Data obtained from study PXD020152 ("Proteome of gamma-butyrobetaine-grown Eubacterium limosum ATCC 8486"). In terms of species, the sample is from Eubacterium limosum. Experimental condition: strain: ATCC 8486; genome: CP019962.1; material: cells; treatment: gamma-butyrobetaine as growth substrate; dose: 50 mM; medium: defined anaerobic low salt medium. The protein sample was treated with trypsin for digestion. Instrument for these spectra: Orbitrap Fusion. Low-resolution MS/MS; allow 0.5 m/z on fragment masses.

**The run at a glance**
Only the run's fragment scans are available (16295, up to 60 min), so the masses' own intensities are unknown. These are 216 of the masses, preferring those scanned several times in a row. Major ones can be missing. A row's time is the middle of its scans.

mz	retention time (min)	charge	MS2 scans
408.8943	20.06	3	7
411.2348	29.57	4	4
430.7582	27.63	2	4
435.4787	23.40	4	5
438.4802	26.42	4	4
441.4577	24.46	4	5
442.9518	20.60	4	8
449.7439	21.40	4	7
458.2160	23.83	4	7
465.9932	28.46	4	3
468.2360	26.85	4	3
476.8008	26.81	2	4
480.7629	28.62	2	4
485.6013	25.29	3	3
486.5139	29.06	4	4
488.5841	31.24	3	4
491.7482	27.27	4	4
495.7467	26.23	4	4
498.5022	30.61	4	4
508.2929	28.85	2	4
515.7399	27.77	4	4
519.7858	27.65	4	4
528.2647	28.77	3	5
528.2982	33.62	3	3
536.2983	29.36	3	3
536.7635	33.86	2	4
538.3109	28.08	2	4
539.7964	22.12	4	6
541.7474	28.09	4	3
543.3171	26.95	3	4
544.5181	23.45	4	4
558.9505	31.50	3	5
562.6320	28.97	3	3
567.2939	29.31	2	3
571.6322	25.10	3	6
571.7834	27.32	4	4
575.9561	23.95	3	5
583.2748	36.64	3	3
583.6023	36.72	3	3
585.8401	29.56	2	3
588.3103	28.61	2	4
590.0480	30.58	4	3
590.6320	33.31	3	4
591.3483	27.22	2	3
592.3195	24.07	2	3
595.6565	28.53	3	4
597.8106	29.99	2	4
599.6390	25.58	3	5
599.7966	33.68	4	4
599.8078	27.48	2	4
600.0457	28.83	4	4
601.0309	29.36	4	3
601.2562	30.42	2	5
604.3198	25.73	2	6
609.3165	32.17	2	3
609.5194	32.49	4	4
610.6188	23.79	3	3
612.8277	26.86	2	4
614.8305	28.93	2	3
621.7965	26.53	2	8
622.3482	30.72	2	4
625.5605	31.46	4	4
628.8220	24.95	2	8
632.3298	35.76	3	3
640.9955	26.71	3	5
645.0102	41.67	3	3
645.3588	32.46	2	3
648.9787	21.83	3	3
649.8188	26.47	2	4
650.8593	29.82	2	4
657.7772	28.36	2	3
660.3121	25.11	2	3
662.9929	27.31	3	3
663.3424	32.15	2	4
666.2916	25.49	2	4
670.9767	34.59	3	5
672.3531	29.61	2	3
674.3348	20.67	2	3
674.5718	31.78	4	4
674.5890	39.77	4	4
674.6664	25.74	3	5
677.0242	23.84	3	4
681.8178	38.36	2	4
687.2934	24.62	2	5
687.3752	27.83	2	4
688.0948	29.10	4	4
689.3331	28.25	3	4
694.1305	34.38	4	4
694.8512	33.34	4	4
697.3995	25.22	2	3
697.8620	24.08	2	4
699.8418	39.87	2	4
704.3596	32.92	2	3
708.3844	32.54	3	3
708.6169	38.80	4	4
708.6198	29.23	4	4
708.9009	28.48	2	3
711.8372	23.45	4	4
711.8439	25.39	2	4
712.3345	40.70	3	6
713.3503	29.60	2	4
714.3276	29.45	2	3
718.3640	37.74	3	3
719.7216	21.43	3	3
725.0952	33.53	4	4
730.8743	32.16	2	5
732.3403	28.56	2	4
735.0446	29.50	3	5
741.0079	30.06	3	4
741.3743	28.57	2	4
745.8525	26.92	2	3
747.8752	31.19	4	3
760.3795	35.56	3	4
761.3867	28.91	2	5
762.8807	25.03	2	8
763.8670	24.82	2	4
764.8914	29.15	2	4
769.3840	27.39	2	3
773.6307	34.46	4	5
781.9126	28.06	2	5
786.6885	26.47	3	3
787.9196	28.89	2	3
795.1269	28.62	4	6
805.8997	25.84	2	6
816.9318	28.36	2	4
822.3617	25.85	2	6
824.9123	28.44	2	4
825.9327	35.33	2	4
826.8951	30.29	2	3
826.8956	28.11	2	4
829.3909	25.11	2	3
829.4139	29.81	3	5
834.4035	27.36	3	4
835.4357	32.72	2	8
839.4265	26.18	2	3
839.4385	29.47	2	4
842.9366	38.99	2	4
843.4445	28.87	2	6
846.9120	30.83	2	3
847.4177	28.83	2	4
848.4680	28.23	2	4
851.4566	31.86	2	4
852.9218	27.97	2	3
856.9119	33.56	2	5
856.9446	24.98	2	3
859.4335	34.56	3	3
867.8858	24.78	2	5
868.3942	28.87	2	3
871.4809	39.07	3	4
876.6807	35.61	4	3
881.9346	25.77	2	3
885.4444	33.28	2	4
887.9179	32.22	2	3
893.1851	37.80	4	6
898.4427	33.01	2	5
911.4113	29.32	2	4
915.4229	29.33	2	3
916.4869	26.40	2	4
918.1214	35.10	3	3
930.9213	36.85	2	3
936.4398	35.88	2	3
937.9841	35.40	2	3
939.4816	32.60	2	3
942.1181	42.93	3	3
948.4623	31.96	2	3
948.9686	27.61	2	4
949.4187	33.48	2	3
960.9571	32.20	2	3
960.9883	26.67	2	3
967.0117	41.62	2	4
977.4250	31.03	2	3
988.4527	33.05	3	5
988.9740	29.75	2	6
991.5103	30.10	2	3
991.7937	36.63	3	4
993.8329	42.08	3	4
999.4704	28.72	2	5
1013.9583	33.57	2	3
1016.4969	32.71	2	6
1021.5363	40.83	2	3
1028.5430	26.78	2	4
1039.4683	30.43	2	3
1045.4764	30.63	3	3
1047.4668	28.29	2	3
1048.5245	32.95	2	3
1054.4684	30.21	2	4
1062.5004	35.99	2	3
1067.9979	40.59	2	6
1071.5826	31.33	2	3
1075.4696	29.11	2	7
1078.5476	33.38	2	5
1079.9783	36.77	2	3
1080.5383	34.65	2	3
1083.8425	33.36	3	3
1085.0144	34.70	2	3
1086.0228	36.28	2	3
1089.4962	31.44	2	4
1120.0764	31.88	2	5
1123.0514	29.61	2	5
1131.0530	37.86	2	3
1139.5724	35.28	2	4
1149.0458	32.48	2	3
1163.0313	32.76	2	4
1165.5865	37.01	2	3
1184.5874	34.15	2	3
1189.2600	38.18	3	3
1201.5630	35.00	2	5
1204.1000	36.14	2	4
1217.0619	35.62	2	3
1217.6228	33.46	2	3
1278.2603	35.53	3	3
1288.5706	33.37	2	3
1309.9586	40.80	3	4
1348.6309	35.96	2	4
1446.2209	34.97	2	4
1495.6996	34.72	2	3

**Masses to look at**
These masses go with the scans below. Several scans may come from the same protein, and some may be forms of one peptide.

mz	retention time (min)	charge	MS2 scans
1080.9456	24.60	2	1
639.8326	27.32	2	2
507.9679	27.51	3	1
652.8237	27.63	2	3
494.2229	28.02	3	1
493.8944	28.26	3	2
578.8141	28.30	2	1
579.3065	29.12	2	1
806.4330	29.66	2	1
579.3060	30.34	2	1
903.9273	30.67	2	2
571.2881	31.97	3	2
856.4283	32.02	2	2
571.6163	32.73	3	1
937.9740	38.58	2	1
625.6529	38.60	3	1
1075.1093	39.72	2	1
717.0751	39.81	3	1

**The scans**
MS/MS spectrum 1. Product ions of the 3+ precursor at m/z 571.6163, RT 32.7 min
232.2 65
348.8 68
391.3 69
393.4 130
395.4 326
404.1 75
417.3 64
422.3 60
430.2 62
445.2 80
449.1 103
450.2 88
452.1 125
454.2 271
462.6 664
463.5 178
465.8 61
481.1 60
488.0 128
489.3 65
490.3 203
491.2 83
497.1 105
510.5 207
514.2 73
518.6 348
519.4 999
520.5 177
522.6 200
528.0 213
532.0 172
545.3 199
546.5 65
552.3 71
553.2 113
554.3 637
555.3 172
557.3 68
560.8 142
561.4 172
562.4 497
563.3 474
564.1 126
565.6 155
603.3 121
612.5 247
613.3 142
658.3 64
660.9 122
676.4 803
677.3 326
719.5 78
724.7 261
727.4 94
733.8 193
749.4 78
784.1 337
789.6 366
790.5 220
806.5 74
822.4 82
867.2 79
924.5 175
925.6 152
Ions assigned: 348.8 (b6 2+), 395.4 (y7 2+), 452.1 (y8 2+), 462.6 (b8 2+), 490.3 (y4), 491.2 (y4 iso1), 519.4 (b9 2+), 561.4 (y5), 612.5 (b11 2+), 676.4 (y6), 677.3 (y6 iso1), 733.8 (b13 2+), 784.1 (b14 2+), 789.6 (y7), 790.5 (y7 iso1), 924.5 (b8)
Potential peptides:
  DHSQLDN[Deamidated]LIDAELTK, 90%
  DHSQ[Deamidated]LDNLIDAELTK, 5%

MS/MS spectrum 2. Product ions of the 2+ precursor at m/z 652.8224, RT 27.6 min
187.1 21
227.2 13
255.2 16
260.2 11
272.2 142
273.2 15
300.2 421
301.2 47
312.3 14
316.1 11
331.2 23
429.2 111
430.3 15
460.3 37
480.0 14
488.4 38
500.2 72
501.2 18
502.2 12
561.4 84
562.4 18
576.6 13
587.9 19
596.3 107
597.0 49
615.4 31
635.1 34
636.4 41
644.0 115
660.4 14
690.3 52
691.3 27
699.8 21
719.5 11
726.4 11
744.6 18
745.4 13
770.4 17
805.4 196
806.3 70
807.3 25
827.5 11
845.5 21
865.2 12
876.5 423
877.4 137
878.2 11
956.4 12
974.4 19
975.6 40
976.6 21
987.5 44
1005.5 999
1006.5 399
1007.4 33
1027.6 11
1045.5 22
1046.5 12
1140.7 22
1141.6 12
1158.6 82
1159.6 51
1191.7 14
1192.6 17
Ions assigned: 260.2 (y2), 272.2 (a2), 300.2 (b2), 331.2 (y3), 429.2 (b3), 430.3 (b3 iso1), 460.3 (y4), 500.2 (b4), 501.2 (b4 iso1), 561.4 (y5), 562.4 (y5 iso1), 596.3 (y10 2+), 615.4 (b5), 644.0 (precursor-H2O 2+), 690.3 (y6), 691.3 (y6 iso1), 805.4 (y7), 806.3 (y7 iso1), 845.5 (b7), 876.5 (y8), 877.4 (y8 iso1), 974.4 (b8), 987.5 (y9-H2O), 1005.5 (y9), 1006.5 (y9 iso1), 1045.5 (b9), 1046.5 (b9 iso1), 1140.7 (b10-H2O), 1141.6 (b10-H2O iso1), 1158.6 (b10), 1159.6 (b10 iso1)
Potential peptides:
  LWEADETEALK, 99%

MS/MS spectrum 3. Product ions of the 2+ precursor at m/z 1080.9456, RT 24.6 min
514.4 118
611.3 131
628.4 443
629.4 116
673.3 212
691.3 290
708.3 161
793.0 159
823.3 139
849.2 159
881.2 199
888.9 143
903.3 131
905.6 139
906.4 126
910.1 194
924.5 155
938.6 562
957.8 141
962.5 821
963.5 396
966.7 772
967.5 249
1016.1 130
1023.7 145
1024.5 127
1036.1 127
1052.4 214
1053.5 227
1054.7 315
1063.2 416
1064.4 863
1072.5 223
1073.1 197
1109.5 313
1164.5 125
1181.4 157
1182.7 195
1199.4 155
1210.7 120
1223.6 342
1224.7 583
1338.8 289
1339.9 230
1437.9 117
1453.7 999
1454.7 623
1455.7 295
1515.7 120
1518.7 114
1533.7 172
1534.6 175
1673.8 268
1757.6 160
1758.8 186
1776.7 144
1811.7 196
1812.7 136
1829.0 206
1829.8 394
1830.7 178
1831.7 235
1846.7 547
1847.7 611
Ions assigned: 514.4 (y5), 611.3 (y6-NH3), 628.4 (y6), 629.4 (y6 iso1), 691.3 (b8-NH3), 708.3 (b8), 823.3 (b9), 881.2 (y17 2+), 905.6 (y9), 962.5 (y10), 963.5 (y10 iso1), 966.7 (y20 2+), 1052.4 (b11), 1109.5 (y11), 1181.4 (b12-H2O), 1199.4 (b12), 1223.6 (y12), 1338.8 (y13), 1339.9 (y13 iso1), 1453.7 (y14), 1454.7 (y14 iso1), 1533.7 (b16), 1534.6 (b16 iso1), 1673.8 (y16), 1757.6 (b18-H2O), 1758.8 (b18-H2O iso1), 1846.7 (b19), 1847.7 (b19 iso1)
Potential peptides:
  NDGGGSGYN[Deamidated]DNFGGGYNQAPAK, 90%
  NDGGGSGYNDN[Deamidated]FGGGYNQAPAK, 10%

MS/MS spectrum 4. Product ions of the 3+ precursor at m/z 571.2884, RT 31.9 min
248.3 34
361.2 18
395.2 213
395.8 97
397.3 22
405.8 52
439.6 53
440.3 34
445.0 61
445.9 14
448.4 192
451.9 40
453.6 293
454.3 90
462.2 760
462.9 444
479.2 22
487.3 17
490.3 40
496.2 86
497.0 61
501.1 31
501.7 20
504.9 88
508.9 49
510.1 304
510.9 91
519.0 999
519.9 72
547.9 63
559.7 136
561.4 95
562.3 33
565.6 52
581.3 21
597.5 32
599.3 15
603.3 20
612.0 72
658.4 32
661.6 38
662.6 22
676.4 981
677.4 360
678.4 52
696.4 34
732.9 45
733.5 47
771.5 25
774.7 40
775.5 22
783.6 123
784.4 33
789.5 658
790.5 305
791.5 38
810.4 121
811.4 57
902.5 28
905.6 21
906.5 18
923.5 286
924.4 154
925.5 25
Relative to scan 1, this peptide measures about 0.98 Da lighter. Shared peaks include scan 1's b8 2+, b9 2+, y4, y5, y7, y7 2+ and y8 2+.
Ions assigned: 248.3 (y2), 361.2 (y3), 395.2 (y7 2+), 405.8 (b7 2+), 440.3 (a4), 451.9 (y8 2+), 462.2 (b8 2+), 490.3 (y4), 508.9 (y9 2+), 519.0 (b9 2+), 561.4 (y5), 562.3 (y5 iso1), 581.3 (b5), 658.4 (y6-H2O), 676.4 (y6 or b12 2+), 696.4 (b6), 732.9 (b13 2+), 771.5 (y7-H2O), 783.6 (b14 2+), 789.5 (y7), 790.5 (y7 iso1), 810.4 (b7), 811.4 (b7 iso1), 902.5 (y8), 923.5 (b8), 924.4 (b8 iso1)
Potential peptides:
  DHSQLDNLIDAELTK, 99%

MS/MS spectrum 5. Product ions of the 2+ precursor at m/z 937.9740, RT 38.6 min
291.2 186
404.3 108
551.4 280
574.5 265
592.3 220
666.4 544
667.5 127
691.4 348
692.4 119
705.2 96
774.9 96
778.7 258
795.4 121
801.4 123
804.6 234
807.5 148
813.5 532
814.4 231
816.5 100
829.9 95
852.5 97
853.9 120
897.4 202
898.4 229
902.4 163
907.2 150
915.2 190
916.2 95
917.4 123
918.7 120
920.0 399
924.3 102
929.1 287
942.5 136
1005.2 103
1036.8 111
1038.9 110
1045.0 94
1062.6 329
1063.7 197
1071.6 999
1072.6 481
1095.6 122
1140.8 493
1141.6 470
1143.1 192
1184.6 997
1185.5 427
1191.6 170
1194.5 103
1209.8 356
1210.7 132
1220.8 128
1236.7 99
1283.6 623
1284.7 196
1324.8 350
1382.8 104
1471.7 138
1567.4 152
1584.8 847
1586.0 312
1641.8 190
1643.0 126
Ions assigned: 291.2 (y3), 404.3 (y4), 551.4 (y5), 592.3 (b5), 666.4 (y6), 667.5 (y6 iso1), 691.4 (b6), 692.4 (b6 iso1), 795.4 (y7-H2O), 804.6 (b7), 813.5 (y7), 814.4 (y7 iso1), 929.1 (precursor-H2O 2+), 942.5 (y8), 1062.6 (b9), 1063.7 (b9 iso1), 1071.6 (y9), 1072.6 (y9 iso1), 1184.6 (y10), 1185.5 (y10 iso1), 1209.8 (b10), 1210.7 (b10 iso1), 1283.6 (y11), 1284.7 (y11 iso1), 1324.8 (b11), 1382.8 (y12), 1471.7 (b12), 1584.8 (b13), 1586.0 (b13 iso1), 1641.8 (b14), 1643.0 (b14 iso1)
Potential peptides:
  YVTEVVLEEFDFIGSK, 99%

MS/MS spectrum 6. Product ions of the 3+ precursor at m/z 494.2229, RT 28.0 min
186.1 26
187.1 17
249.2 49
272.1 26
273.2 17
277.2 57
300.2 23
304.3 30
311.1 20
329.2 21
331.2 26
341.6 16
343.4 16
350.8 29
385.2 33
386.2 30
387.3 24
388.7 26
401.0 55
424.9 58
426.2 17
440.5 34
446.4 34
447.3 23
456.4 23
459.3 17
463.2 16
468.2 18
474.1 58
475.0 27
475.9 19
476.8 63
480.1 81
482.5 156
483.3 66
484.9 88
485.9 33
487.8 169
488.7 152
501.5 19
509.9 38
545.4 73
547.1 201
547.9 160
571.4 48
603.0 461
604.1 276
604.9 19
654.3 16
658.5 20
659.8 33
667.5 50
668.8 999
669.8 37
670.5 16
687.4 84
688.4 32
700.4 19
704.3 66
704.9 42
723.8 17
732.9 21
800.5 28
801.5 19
Ions assigned: 249.2 (a2), 277.2 (b2), 509.9 (y8 2+), 545.4 (y9 2+), 603.0 (y10 2+), 800.5 (y6), 801.5 (y6 iso1)
Potential peptides:
  FEDAAFN[Deamidated]MIHER, 90%

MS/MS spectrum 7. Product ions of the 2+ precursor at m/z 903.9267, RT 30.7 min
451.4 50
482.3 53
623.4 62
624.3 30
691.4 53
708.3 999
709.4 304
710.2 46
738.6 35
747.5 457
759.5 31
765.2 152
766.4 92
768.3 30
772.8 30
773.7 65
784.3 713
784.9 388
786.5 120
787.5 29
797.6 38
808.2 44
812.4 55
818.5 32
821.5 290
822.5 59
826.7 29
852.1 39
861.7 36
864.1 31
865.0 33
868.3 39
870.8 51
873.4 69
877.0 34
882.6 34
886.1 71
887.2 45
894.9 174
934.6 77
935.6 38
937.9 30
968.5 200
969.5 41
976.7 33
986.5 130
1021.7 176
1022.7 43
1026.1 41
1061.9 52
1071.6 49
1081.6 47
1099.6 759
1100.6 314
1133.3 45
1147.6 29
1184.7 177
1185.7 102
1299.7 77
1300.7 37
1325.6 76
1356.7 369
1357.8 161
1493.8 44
Ions assigned: 451.4 (b4), 482.3 (y3), 623.4 (b6), 624.3 (b6 iso1), 691.4 (y5-NH3), 708.3 (y5), 709.4 (y5 iso1), 747.5 (y12 2+), 786.5 (b7), 787.5 (b7 iso1), 821.5 (y6), 822.5 (y6 iso1), 873.4 (b8), 894.9 (precursor-H2O 2+), 934.6 (y7), 935.6 (y7 iso1), 968.5 (b9-H2O), 969.5 (b9-H2O iso1), 986.5 (b9), 1021.7 (y8), 1022.7 (y8 iso1), 1071.6 (a10), 1081.6 (b10-H2O), 1099.6 (b10), 1100.6 (b10 iso1), 1184.7 (y9), 1185.7 (y9 iso1), 1299.7 (y10), 1300.7 (y10 iso1), 1325.6 (b12), 1356.7 (y11), 1357.8 (y11 iso1), 1493.8 (y12)
Potential peptides:
  ALEHGDYSLLPEC[Carbamidomethyl]FR, 99%

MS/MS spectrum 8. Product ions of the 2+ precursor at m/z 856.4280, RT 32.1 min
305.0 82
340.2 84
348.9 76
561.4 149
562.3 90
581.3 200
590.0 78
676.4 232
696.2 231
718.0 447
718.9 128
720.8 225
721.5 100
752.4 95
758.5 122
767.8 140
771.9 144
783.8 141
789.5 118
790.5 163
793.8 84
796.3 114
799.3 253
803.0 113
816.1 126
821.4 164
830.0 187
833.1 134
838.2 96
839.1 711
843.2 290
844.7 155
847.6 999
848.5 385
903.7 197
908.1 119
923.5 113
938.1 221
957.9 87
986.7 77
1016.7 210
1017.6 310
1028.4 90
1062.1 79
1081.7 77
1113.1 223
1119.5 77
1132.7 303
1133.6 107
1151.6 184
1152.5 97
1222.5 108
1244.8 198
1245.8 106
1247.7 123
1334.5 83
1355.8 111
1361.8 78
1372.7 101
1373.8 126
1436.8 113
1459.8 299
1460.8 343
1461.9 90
Same neutral mass as scan 4, in a different charge state and at about the same time. Shared peaks include scan 4's b5, b8, y5 and y7.
Ions assigned: 340.2 (b3), 561.4 (y5), 581.3 (b5), 676.4 (y6), 789.5 (y7), 847.6 (precursor-H2O 2+), 923.5 (b8), 1016.7 (y9), 1151.6 (b10), 1152.5 (b10 iso1), 1244.8 (y11), 1245.8 (y11 iso1), 1372.7 (y12), 1436.8 (a13), 1459.8 (y13)
Potential peptides:
  DHSQLDNLIDAELTK, 99%

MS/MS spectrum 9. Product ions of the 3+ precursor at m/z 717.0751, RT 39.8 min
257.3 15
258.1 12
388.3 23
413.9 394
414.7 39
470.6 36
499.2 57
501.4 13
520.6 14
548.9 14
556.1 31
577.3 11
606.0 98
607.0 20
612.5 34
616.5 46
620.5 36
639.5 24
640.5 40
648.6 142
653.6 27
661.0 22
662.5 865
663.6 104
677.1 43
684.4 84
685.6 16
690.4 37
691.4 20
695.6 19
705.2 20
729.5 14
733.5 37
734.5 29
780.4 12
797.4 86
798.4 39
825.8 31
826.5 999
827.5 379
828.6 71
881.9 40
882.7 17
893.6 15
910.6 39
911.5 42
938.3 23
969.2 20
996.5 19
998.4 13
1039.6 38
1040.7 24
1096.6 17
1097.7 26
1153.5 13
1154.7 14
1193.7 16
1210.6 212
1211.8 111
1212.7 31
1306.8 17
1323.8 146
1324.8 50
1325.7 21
Ions assigned: 388.3 (y3), 413.9 (y7 2+), 470.6 (y8 2+), 501.4 (y4), 556.1 (y11 2+), 606.0 (b12 2+), 616.5 (y5), 620.5 (y12 2+), 653.6 (b13-H2O 2+), 662.5 (b13 2+), 677.1 (y13 2+), 684.4 (b6), 729.5 (y6), 733.5 (y14 2+), 797.4 (b7), 798.4 (b7 iso1), 826.5 (y7), 827.5 (y7 iso1), 910.6 (b8), 911.5 (y17 2+), 938.3 (b18 2+), 1039.6 (b9), 1040.7 (b9 iso1), 1096.6 (b10), 1210.6 (b12), 1211.8 (b12 iso1), 1323.8 (b13), 1324.8 (b13 iso1)
Potential peptides:
  VEVENLLLEGGGIPLDILQK, 99%

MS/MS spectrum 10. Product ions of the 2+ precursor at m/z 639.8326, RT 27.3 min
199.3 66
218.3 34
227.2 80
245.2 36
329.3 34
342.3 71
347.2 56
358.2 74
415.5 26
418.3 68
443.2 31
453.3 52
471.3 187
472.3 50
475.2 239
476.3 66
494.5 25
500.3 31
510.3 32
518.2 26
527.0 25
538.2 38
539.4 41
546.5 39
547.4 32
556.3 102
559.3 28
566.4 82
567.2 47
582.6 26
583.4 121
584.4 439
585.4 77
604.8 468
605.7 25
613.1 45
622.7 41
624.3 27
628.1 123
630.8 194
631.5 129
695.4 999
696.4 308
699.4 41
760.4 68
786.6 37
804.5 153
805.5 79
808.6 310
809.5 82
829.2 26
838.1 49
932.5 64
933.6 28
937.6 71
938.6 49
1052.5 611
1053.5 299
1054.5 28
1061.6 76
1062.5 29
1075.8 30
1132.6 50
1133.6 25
Ions assigned: 199.3 (a2), 218.3 (y2), 227.2 (b2), 329.3 (y3-H2O), 342.3 (b3), 347.2 (y3), 418.3 (y4), 443.2 (a4), 453.3 (b4-H2O), 471.3 (b4), 472.3 (b4 iso1), 475.2 (y5), 476.3 (y5 iso1), 556.3 (a5), 566.4 (b5-H2O), 583.4 (y11 2+), 584.4 (b5), 585.4 (b5 iso1), 630.8 (precursor-H2O 2+), 695.4 (y7), 696.4 (y7 iso1), 804.5 (b7), 805.5 (b7 iso1), 808.6 (y8), 809.5 (y8 iso1), 932.5 (b9), 933.6 (b9 iso1), 937.6 (y9), 938.6 (y9 iso1), 1052.5 (y10), 1053.5 (y10 iso1), 1061.6 (b10), 1062.5 (b10 iso1), 1132.6 (b11), 1133.6 (b11 iso1)
Potential peptides:
  LLDEIGYGAEAK, 99%

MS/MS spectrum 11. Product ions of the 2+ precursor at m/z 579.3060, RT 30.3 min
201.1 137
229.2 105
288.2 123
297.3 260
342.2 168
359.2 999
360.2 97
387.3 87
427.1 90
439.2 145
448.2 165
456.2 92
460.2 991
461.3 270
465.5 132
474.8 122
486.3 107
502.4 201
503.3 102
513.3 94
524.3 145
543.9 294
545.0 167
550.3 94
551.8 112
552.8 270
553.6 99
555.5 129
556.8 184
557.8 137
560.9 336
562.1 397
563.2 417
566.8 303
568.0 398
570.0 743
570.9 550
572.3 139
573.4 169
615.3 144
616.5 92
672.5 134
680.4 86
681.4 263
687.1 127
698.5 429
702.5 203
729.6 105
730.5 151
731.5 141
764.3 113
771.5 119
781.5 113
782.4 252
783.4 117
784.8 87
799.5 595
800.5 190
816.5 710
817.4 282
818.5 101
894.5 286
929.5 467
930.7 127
Ions assigned: 201.1 (a2), 229.2 (b2), 342.2 (b3 or y3-NH3), 359.2 (y3), 360.2 (y3 iso1), 439.2 (b4-NH3), 460.2 (y4), 461.3 (y4 iso1), 465.5 (y8 2+), 570.0 (precursor-H2O 2+), 573.4 (y5), 680.4 (b6-H2O), 681.4 (b6-NH3), 698.5 (b6), 702.5 (y6), 781.5 (b7-H2O), 782.4 (b7-NH3), 783.4 (b7-NH3 iso1), 799.5 (b7), 800.5 (b7 iso1), 816.5 (y7), 817.4 (y7 iso1), 929.5 (y8)
Potential peptides:
  N[Deamidated]LINEITPDK, 95%

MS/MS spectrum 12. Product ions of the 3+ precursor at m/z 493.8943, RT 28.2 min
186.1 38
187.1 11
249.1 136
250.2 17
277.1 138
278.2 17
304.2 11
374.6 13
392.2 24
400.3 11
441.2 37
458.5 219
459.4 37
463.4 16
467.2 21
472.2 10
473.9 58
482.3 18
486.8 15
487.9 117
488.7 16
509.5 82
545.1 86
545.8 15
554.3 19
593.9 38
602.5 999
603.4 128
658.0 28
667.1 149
Against scan 6, the neutral mass is about 0.99 Da lighter. The peaks in common include scan 6's b2, y8 2+, y9 2+ and y10 2+.
Ions assigned: 249.1 (a2), 277.1 (b2), 392.2 (b3), 441.2 (y3), 473.9 (y7 2+), 487.9 (precursor-H2O 3+), 509.5 (y8 2+), 545.1 (y9 2+), 602.5 (y10 2+), 658.0 (y11-H2O 2+), 667.1 (y11 2+)
Potential peptides:
  FEDAAFNMIHER, 99%

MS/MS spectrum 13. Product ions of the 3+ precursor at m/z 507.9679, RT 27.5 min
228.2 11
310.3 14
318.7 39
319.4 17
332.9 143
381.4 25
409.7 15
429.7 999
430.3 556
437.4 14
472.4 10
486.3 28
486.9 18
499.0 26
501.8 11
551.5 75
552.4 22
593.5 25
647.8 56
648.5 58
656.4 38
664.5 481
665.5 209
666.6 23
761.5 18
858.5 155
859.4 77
Ions assigned: 228.2 (b2), 332.9 (b6 2+), 429.7 (y8 2+), 486.3 (y9 2+), 551.5 (b5), 552.4 (b5 iso1), 664.5 (b6), 665.5 (b6 iso1), 761.5 (y7), 858.5 (y8), 859.4 (y8 iso1)
Potential peptides:
  VKPLLIPGGEIEEK, 90%

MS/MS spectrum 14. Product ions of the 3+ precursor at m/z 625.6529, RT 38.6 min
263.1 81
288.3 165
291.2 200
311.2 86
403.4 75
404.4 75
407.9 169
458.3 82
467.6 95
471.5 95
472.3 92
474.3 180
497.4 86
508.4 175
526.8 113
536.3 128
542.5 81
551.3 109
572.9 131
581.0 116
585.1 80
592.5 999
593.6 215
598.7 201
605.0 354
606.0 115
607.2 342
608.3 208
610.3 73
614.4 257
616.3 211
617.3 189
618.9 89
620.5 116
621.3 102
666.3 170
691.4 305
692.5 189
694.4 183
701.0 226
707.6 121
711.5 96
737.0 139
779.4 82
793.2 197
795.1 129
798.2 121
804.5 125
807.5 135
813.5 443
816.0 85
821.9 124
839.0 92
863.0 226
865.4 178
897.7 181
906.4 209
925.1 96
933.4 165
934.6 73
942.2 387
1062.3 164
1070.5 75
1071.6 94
The same neutral mass as scan 5, in a different charge state and at about the same time. Shared peaks include scan 5's b5, b6, b7, y3, y5, y6, y7 and y9.
Ions assigned: 263.1 (b2), 291.2 (y3), 467.6 (b8 2+), 536.3 (y9 2+), 551.3 (y5), 592.5 (b5), 593.6 (b5 iso1), 605.0 (b10 2+), 666.3 (y6), 691.4 (b6), 793.2 (b13 2+), 804.5 (b7), 813.5 (y7), 1071.6 (y9)
Potential peptides:
  YVTEVVLEEFDFIGSK, 99%

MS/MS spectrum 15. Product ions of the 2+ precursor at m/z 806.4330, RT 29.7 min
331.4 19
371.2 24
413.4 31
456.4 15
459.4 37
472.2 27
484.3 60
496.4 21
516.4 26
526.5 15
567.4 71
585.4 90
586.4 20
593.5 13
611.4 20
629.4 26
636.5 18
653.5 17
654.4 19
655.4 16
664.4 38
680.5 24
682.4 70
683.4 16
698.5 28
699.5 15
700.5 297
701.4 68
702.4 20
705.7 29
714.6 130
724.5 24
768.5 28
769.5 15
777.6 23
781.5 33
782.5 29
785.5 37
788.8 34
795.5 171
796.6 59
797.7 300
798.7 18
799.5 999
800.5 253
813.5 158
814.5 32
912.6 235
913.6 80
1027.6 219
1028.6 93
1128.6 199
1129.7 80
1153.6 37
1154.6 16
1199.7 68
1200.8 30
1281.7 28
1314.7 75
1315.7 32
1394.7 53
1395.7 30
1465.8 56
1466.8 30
Ions assigned: 331.4 (y3), 413.4 (b4), 459.4 (y4), 484.3 (b5), 567.4 (b6-H2O), 585.4 (b6), 586.4 (b6 iso1), 682.4 (b7-H2O), 700.5 (b7), 701.4 (b7 iso1), 702.4 (y6), 714.6 (y13 2+), 781.5 (y7-H2O), 785.5 (a8), 795.5 (b8-H2O), 796.6 (b8-H2O iso1), 797.7 (precursor-H2O 2+), 799.5 (y7), 800.5 (y7 iso1), 813.5 (b8), 814.5 (b8 iso1), 912.6 (y8), 913.6 (y8 iso1), 1027.6 (y9), 1028.6 (y9 iso1), 1128.6 (y10), 1129.7 (y10 iso1), 1153.6 (b11), 1154.6 (b11 iso1), 1199.7 (y11), 1200.8 (y11 iso1), 1281.7 (b12), 1314.7 (y12), 1315.7 (y12 iso1), 1394.7 (b13), 1395.7 (b13 iso1), 1465.8 (b14), 1466.8 (b14 iso1)
Potential peptides:
  ALLDATDIPNEQLAK, 99%

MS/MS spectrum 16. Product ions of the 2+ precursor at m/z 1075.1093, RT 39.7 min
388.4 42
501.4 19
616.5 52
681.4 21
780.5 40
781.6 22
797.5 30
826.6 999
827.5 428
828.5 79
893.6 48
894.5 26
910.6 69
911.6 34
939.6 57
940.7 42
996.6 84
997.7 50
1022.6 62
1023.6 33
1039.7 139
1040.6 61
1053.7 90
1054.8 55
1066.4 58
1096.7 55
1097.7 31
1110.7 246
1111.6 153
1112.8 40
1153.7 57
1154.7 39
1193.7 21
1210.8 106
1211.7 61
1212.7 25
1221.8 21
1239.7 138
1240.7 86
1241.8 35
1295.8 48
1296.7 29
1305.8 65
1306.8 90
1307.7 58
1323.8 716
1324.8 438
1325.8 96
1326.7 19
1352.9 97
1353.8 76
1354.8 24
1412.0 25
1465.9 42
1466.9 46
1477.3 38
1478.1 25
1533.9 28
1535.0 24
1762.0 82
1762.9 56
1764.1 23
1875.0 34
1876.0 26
Same neutral mass as scan 9, in a different charge state and at about the same time. Shared peaks include that scan's b9, b10, b12, b13, y3, y4, y5 and y7.
Ions assigned: 388.4 (y3), 501.4 (y4), 616.5 (y5), 780.5 (b7-NH3), 781.6 (b7-NH3 iso1), 797.5 (b7), 826.6 (y7), 827.5 (y7 iso1), 893.6 (b8-NH3), 894.5 (b8-NH3 iso1), 910.6 (b8), 939.6 (y8), 940.7 (y8 iso1), 996.6 (y9), 997.7 (y9 iso1), 1022.6 (b9-NH3), 1023.6 (b9-NH3 iso1), 1039.7 (b9), 1040.6 (b9 iso1), 1053.7 (y10), 1054.8 (y10 iso1), 1096.7 (b10), 1097.7 (b10 iso1), 1110.7 (y11), 1111.6 (y11 iso1), 1153.7 (b11), 1154.7 (b11 iso1), 1193.7 (b12-NH3), 1210.8 (b12), 1211.7 (b12 iso1), 1221.8 (y12-H2O), 1239.7 (y12), 1240.7 (y12 iso1), 1295.8 (a13), 1305.8 (b13-H2O), 1306.8 (b13-NH3), 1307.7 (b13-NH3 iso1), 1323.8 (b13), 1324.8 (b13 iso1), 1352.9 (y13), 1353.8 (y13 iso1), 1465.9 (y14), 1466.9 (y14 iso1), 1533.9 (b15), 1535.0 (b15 iso1), 1762.0 (b17), 1762.9 (b17 iso1), 1875.0 (b18), 1876.0 (b18 iso1)
Potential peptides:
  VEVENLLLEGGGIPLDILQK, 99%

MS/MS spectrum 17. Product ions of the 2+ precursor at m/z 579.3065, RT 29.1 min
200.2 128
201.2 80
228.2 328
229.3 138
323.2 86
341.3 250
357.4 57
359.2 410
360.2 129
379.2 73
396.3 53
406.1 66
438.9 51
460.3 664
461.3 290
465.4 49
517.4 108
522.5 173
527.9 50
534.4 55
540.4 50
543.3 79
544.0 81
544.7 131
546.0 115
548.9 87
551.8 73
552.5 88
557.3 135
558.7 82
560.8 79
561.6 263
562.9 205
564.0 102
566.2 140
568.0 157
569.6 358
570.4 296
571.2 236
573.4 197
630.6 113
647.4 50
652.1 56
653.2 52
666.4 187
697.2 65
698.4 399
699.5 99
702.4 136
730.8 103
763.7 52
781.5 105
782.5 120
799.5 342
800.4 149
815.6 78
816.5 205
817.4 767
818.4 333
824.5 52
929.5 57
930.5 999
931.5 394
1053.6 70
The same precursor as scan 11. A modification may sit on another residue here, which would move the fragments between the two sites. Recurring here: that scan's b6, b7, y3, y4, y5 and y6.
Ions assigned: 200.2 (a2), 228.2 (b2), 323.2 (b3-H2O), 341.3 (b3), 359.2 (y3), 360.2 (y3 iso1), 460.3 (y4), 522.5 (y9 2+), 573.4 (y5), 698.4 (b6), 699.5 (b6 iso1), 702.4 (y6), 781.5 (b7-H2O), 782.5 (b7-NH3), 799.5 (b7), 817.4 (y7), 818.4 (y7 iso1), 930.5 (y8), 931.5 (y8 iso1)
Potential peptides:
  NLIN[Deamidated]EITPDK, 99%

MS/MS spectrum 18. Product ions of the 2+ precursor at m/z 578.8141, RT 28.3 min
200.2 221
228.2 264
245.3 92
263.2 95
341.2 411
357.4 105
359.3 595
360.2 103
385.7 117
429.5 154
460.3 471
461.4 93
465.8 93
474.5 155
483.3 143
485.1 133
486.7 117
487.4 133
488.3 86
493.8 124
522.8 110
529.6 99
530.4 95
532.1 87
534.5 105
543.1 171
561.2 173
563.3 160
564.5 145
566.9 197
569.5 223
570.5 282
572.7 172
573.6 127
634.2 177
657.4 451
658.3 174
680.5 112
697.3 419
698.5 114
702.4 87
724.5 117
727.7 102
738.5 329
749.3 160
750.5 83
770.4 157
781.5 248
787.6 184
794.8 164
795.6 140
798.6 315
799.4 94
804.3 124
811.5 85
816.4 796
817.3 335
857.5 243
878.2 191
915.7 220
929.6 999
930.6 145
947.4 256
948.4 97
Relative to scan 11, this peptide measures about 0.98 Da lighter. The peaks in common include scan 11's y3, y4, y6, y7 and y8.
Ions assigned: 200.2 (a2), 228.2 (b2), 341.2 (b3), 359.3 (y3), 360.2 (y3 iso1), 460.3 (y4), 461.4 (y4 iso1), 680.5 (b6-NH3), 697.3 (b6), 698.5 (b6 iso1), 702.4 (y6), 781.5 (b7-NH3), 798.6 (b7), 799.4 (b7 iso1), 816.4 (y7), 817.3 (y7 iso1), 929.6 (y8), 930.6 (y8 iso1)
Potential peptides:
  NLINEITPDK, 99%

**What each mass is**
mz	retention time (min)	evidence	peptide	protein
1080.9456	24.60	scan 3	NDGGGSGYN[Deamidated]DNFGGGYNQAPAK (site uncertain)	ssb
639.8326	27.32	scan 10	LLDEIGYGAEAK	V-type ATP synthase subunit C (A0AAC9QWU5)
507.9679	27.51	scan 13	VKPLLIPGGEIEEK	V-type ATP synthase subunit C (A0AAC9QWU5)
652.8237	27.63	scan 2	LWEADETEALK	V-type ATP synthase subunit C (A0AAC9QWU5)
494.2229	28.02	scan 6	FEDAAFN[Deamidated]MIHER	V-type ATP synthase subunit C (A0AAC9QWU5)
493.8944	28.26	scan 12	FEDAAFNMIHER	V-type ATP synthase subunit C (A0AAC9QWU5)
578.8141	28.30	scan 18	NLINEITPDK	V-type ATP synthase subunit C (A0AAC9QWU5)
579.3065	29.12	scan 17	NLIN[Deamidated]EITPDK	V-type ATP synthase subunit C (A0AAC9QWU5)
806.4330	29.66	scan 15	ALLDATDIPNEQLAK	V-type ATP synthase subunit C (A0AAC9QWU5)
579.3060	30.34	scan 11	N[Deamidated]LINEITPDK	V-type ATP synthase subunit C (A0AAC9QWU5)
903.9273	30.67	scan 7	ALEHGDYSLLPEC[Carbamidomethyl]FR	V-type ATP synthase subunit C (A0AAC9QWU5)
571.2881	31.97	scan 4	DHSQLDNLIDAELTK	V-type ATP synthase subunit C (A0AAC9QWU5)
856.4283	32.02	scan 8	DHSQLDNLIDAELTK	V-type ATP synthase subunit C (A0AAC9QWU5)
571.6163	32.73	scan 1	DHSQLDN[Deamidated]LIDAELTK (site uncertain)	V-type ATP synthase subunit C (A0AAC9QWU5)
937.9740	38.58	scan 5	YVTEVVLEEFDFIGSK	ssb
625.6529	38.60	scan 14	YVTEVVLEEFDFIGSK	ssb
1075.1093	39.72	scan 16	VEVENLLLEGGGIPLDILQK	V-type ATP synthase subunit C (A0AAC9QWU5)
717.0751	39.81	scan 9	VEVENLLLEGGGIPLDILQK	V-type ATP synthase subunit C (A0AAC9QWU5)

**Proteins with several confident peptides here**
- Scans 1, 2, 4, 6, 7, 8, 9, 10, 11, 12, 13, 15, 16, 17 and 18: 9 peptides of V-type ATP synthase subunit C (B2M23_17660, A0AAC9QWU5). These scans cover residues 29-66, 69-78, 104-138, 208-236 and 267-278 of its 323 residues.
- Scans 3, 5 and 14: 2 peptides of Single-stranded DNA-binding protein (ssb, A0AAC9W251). These scans cover residues 89-126 of its 154 residues.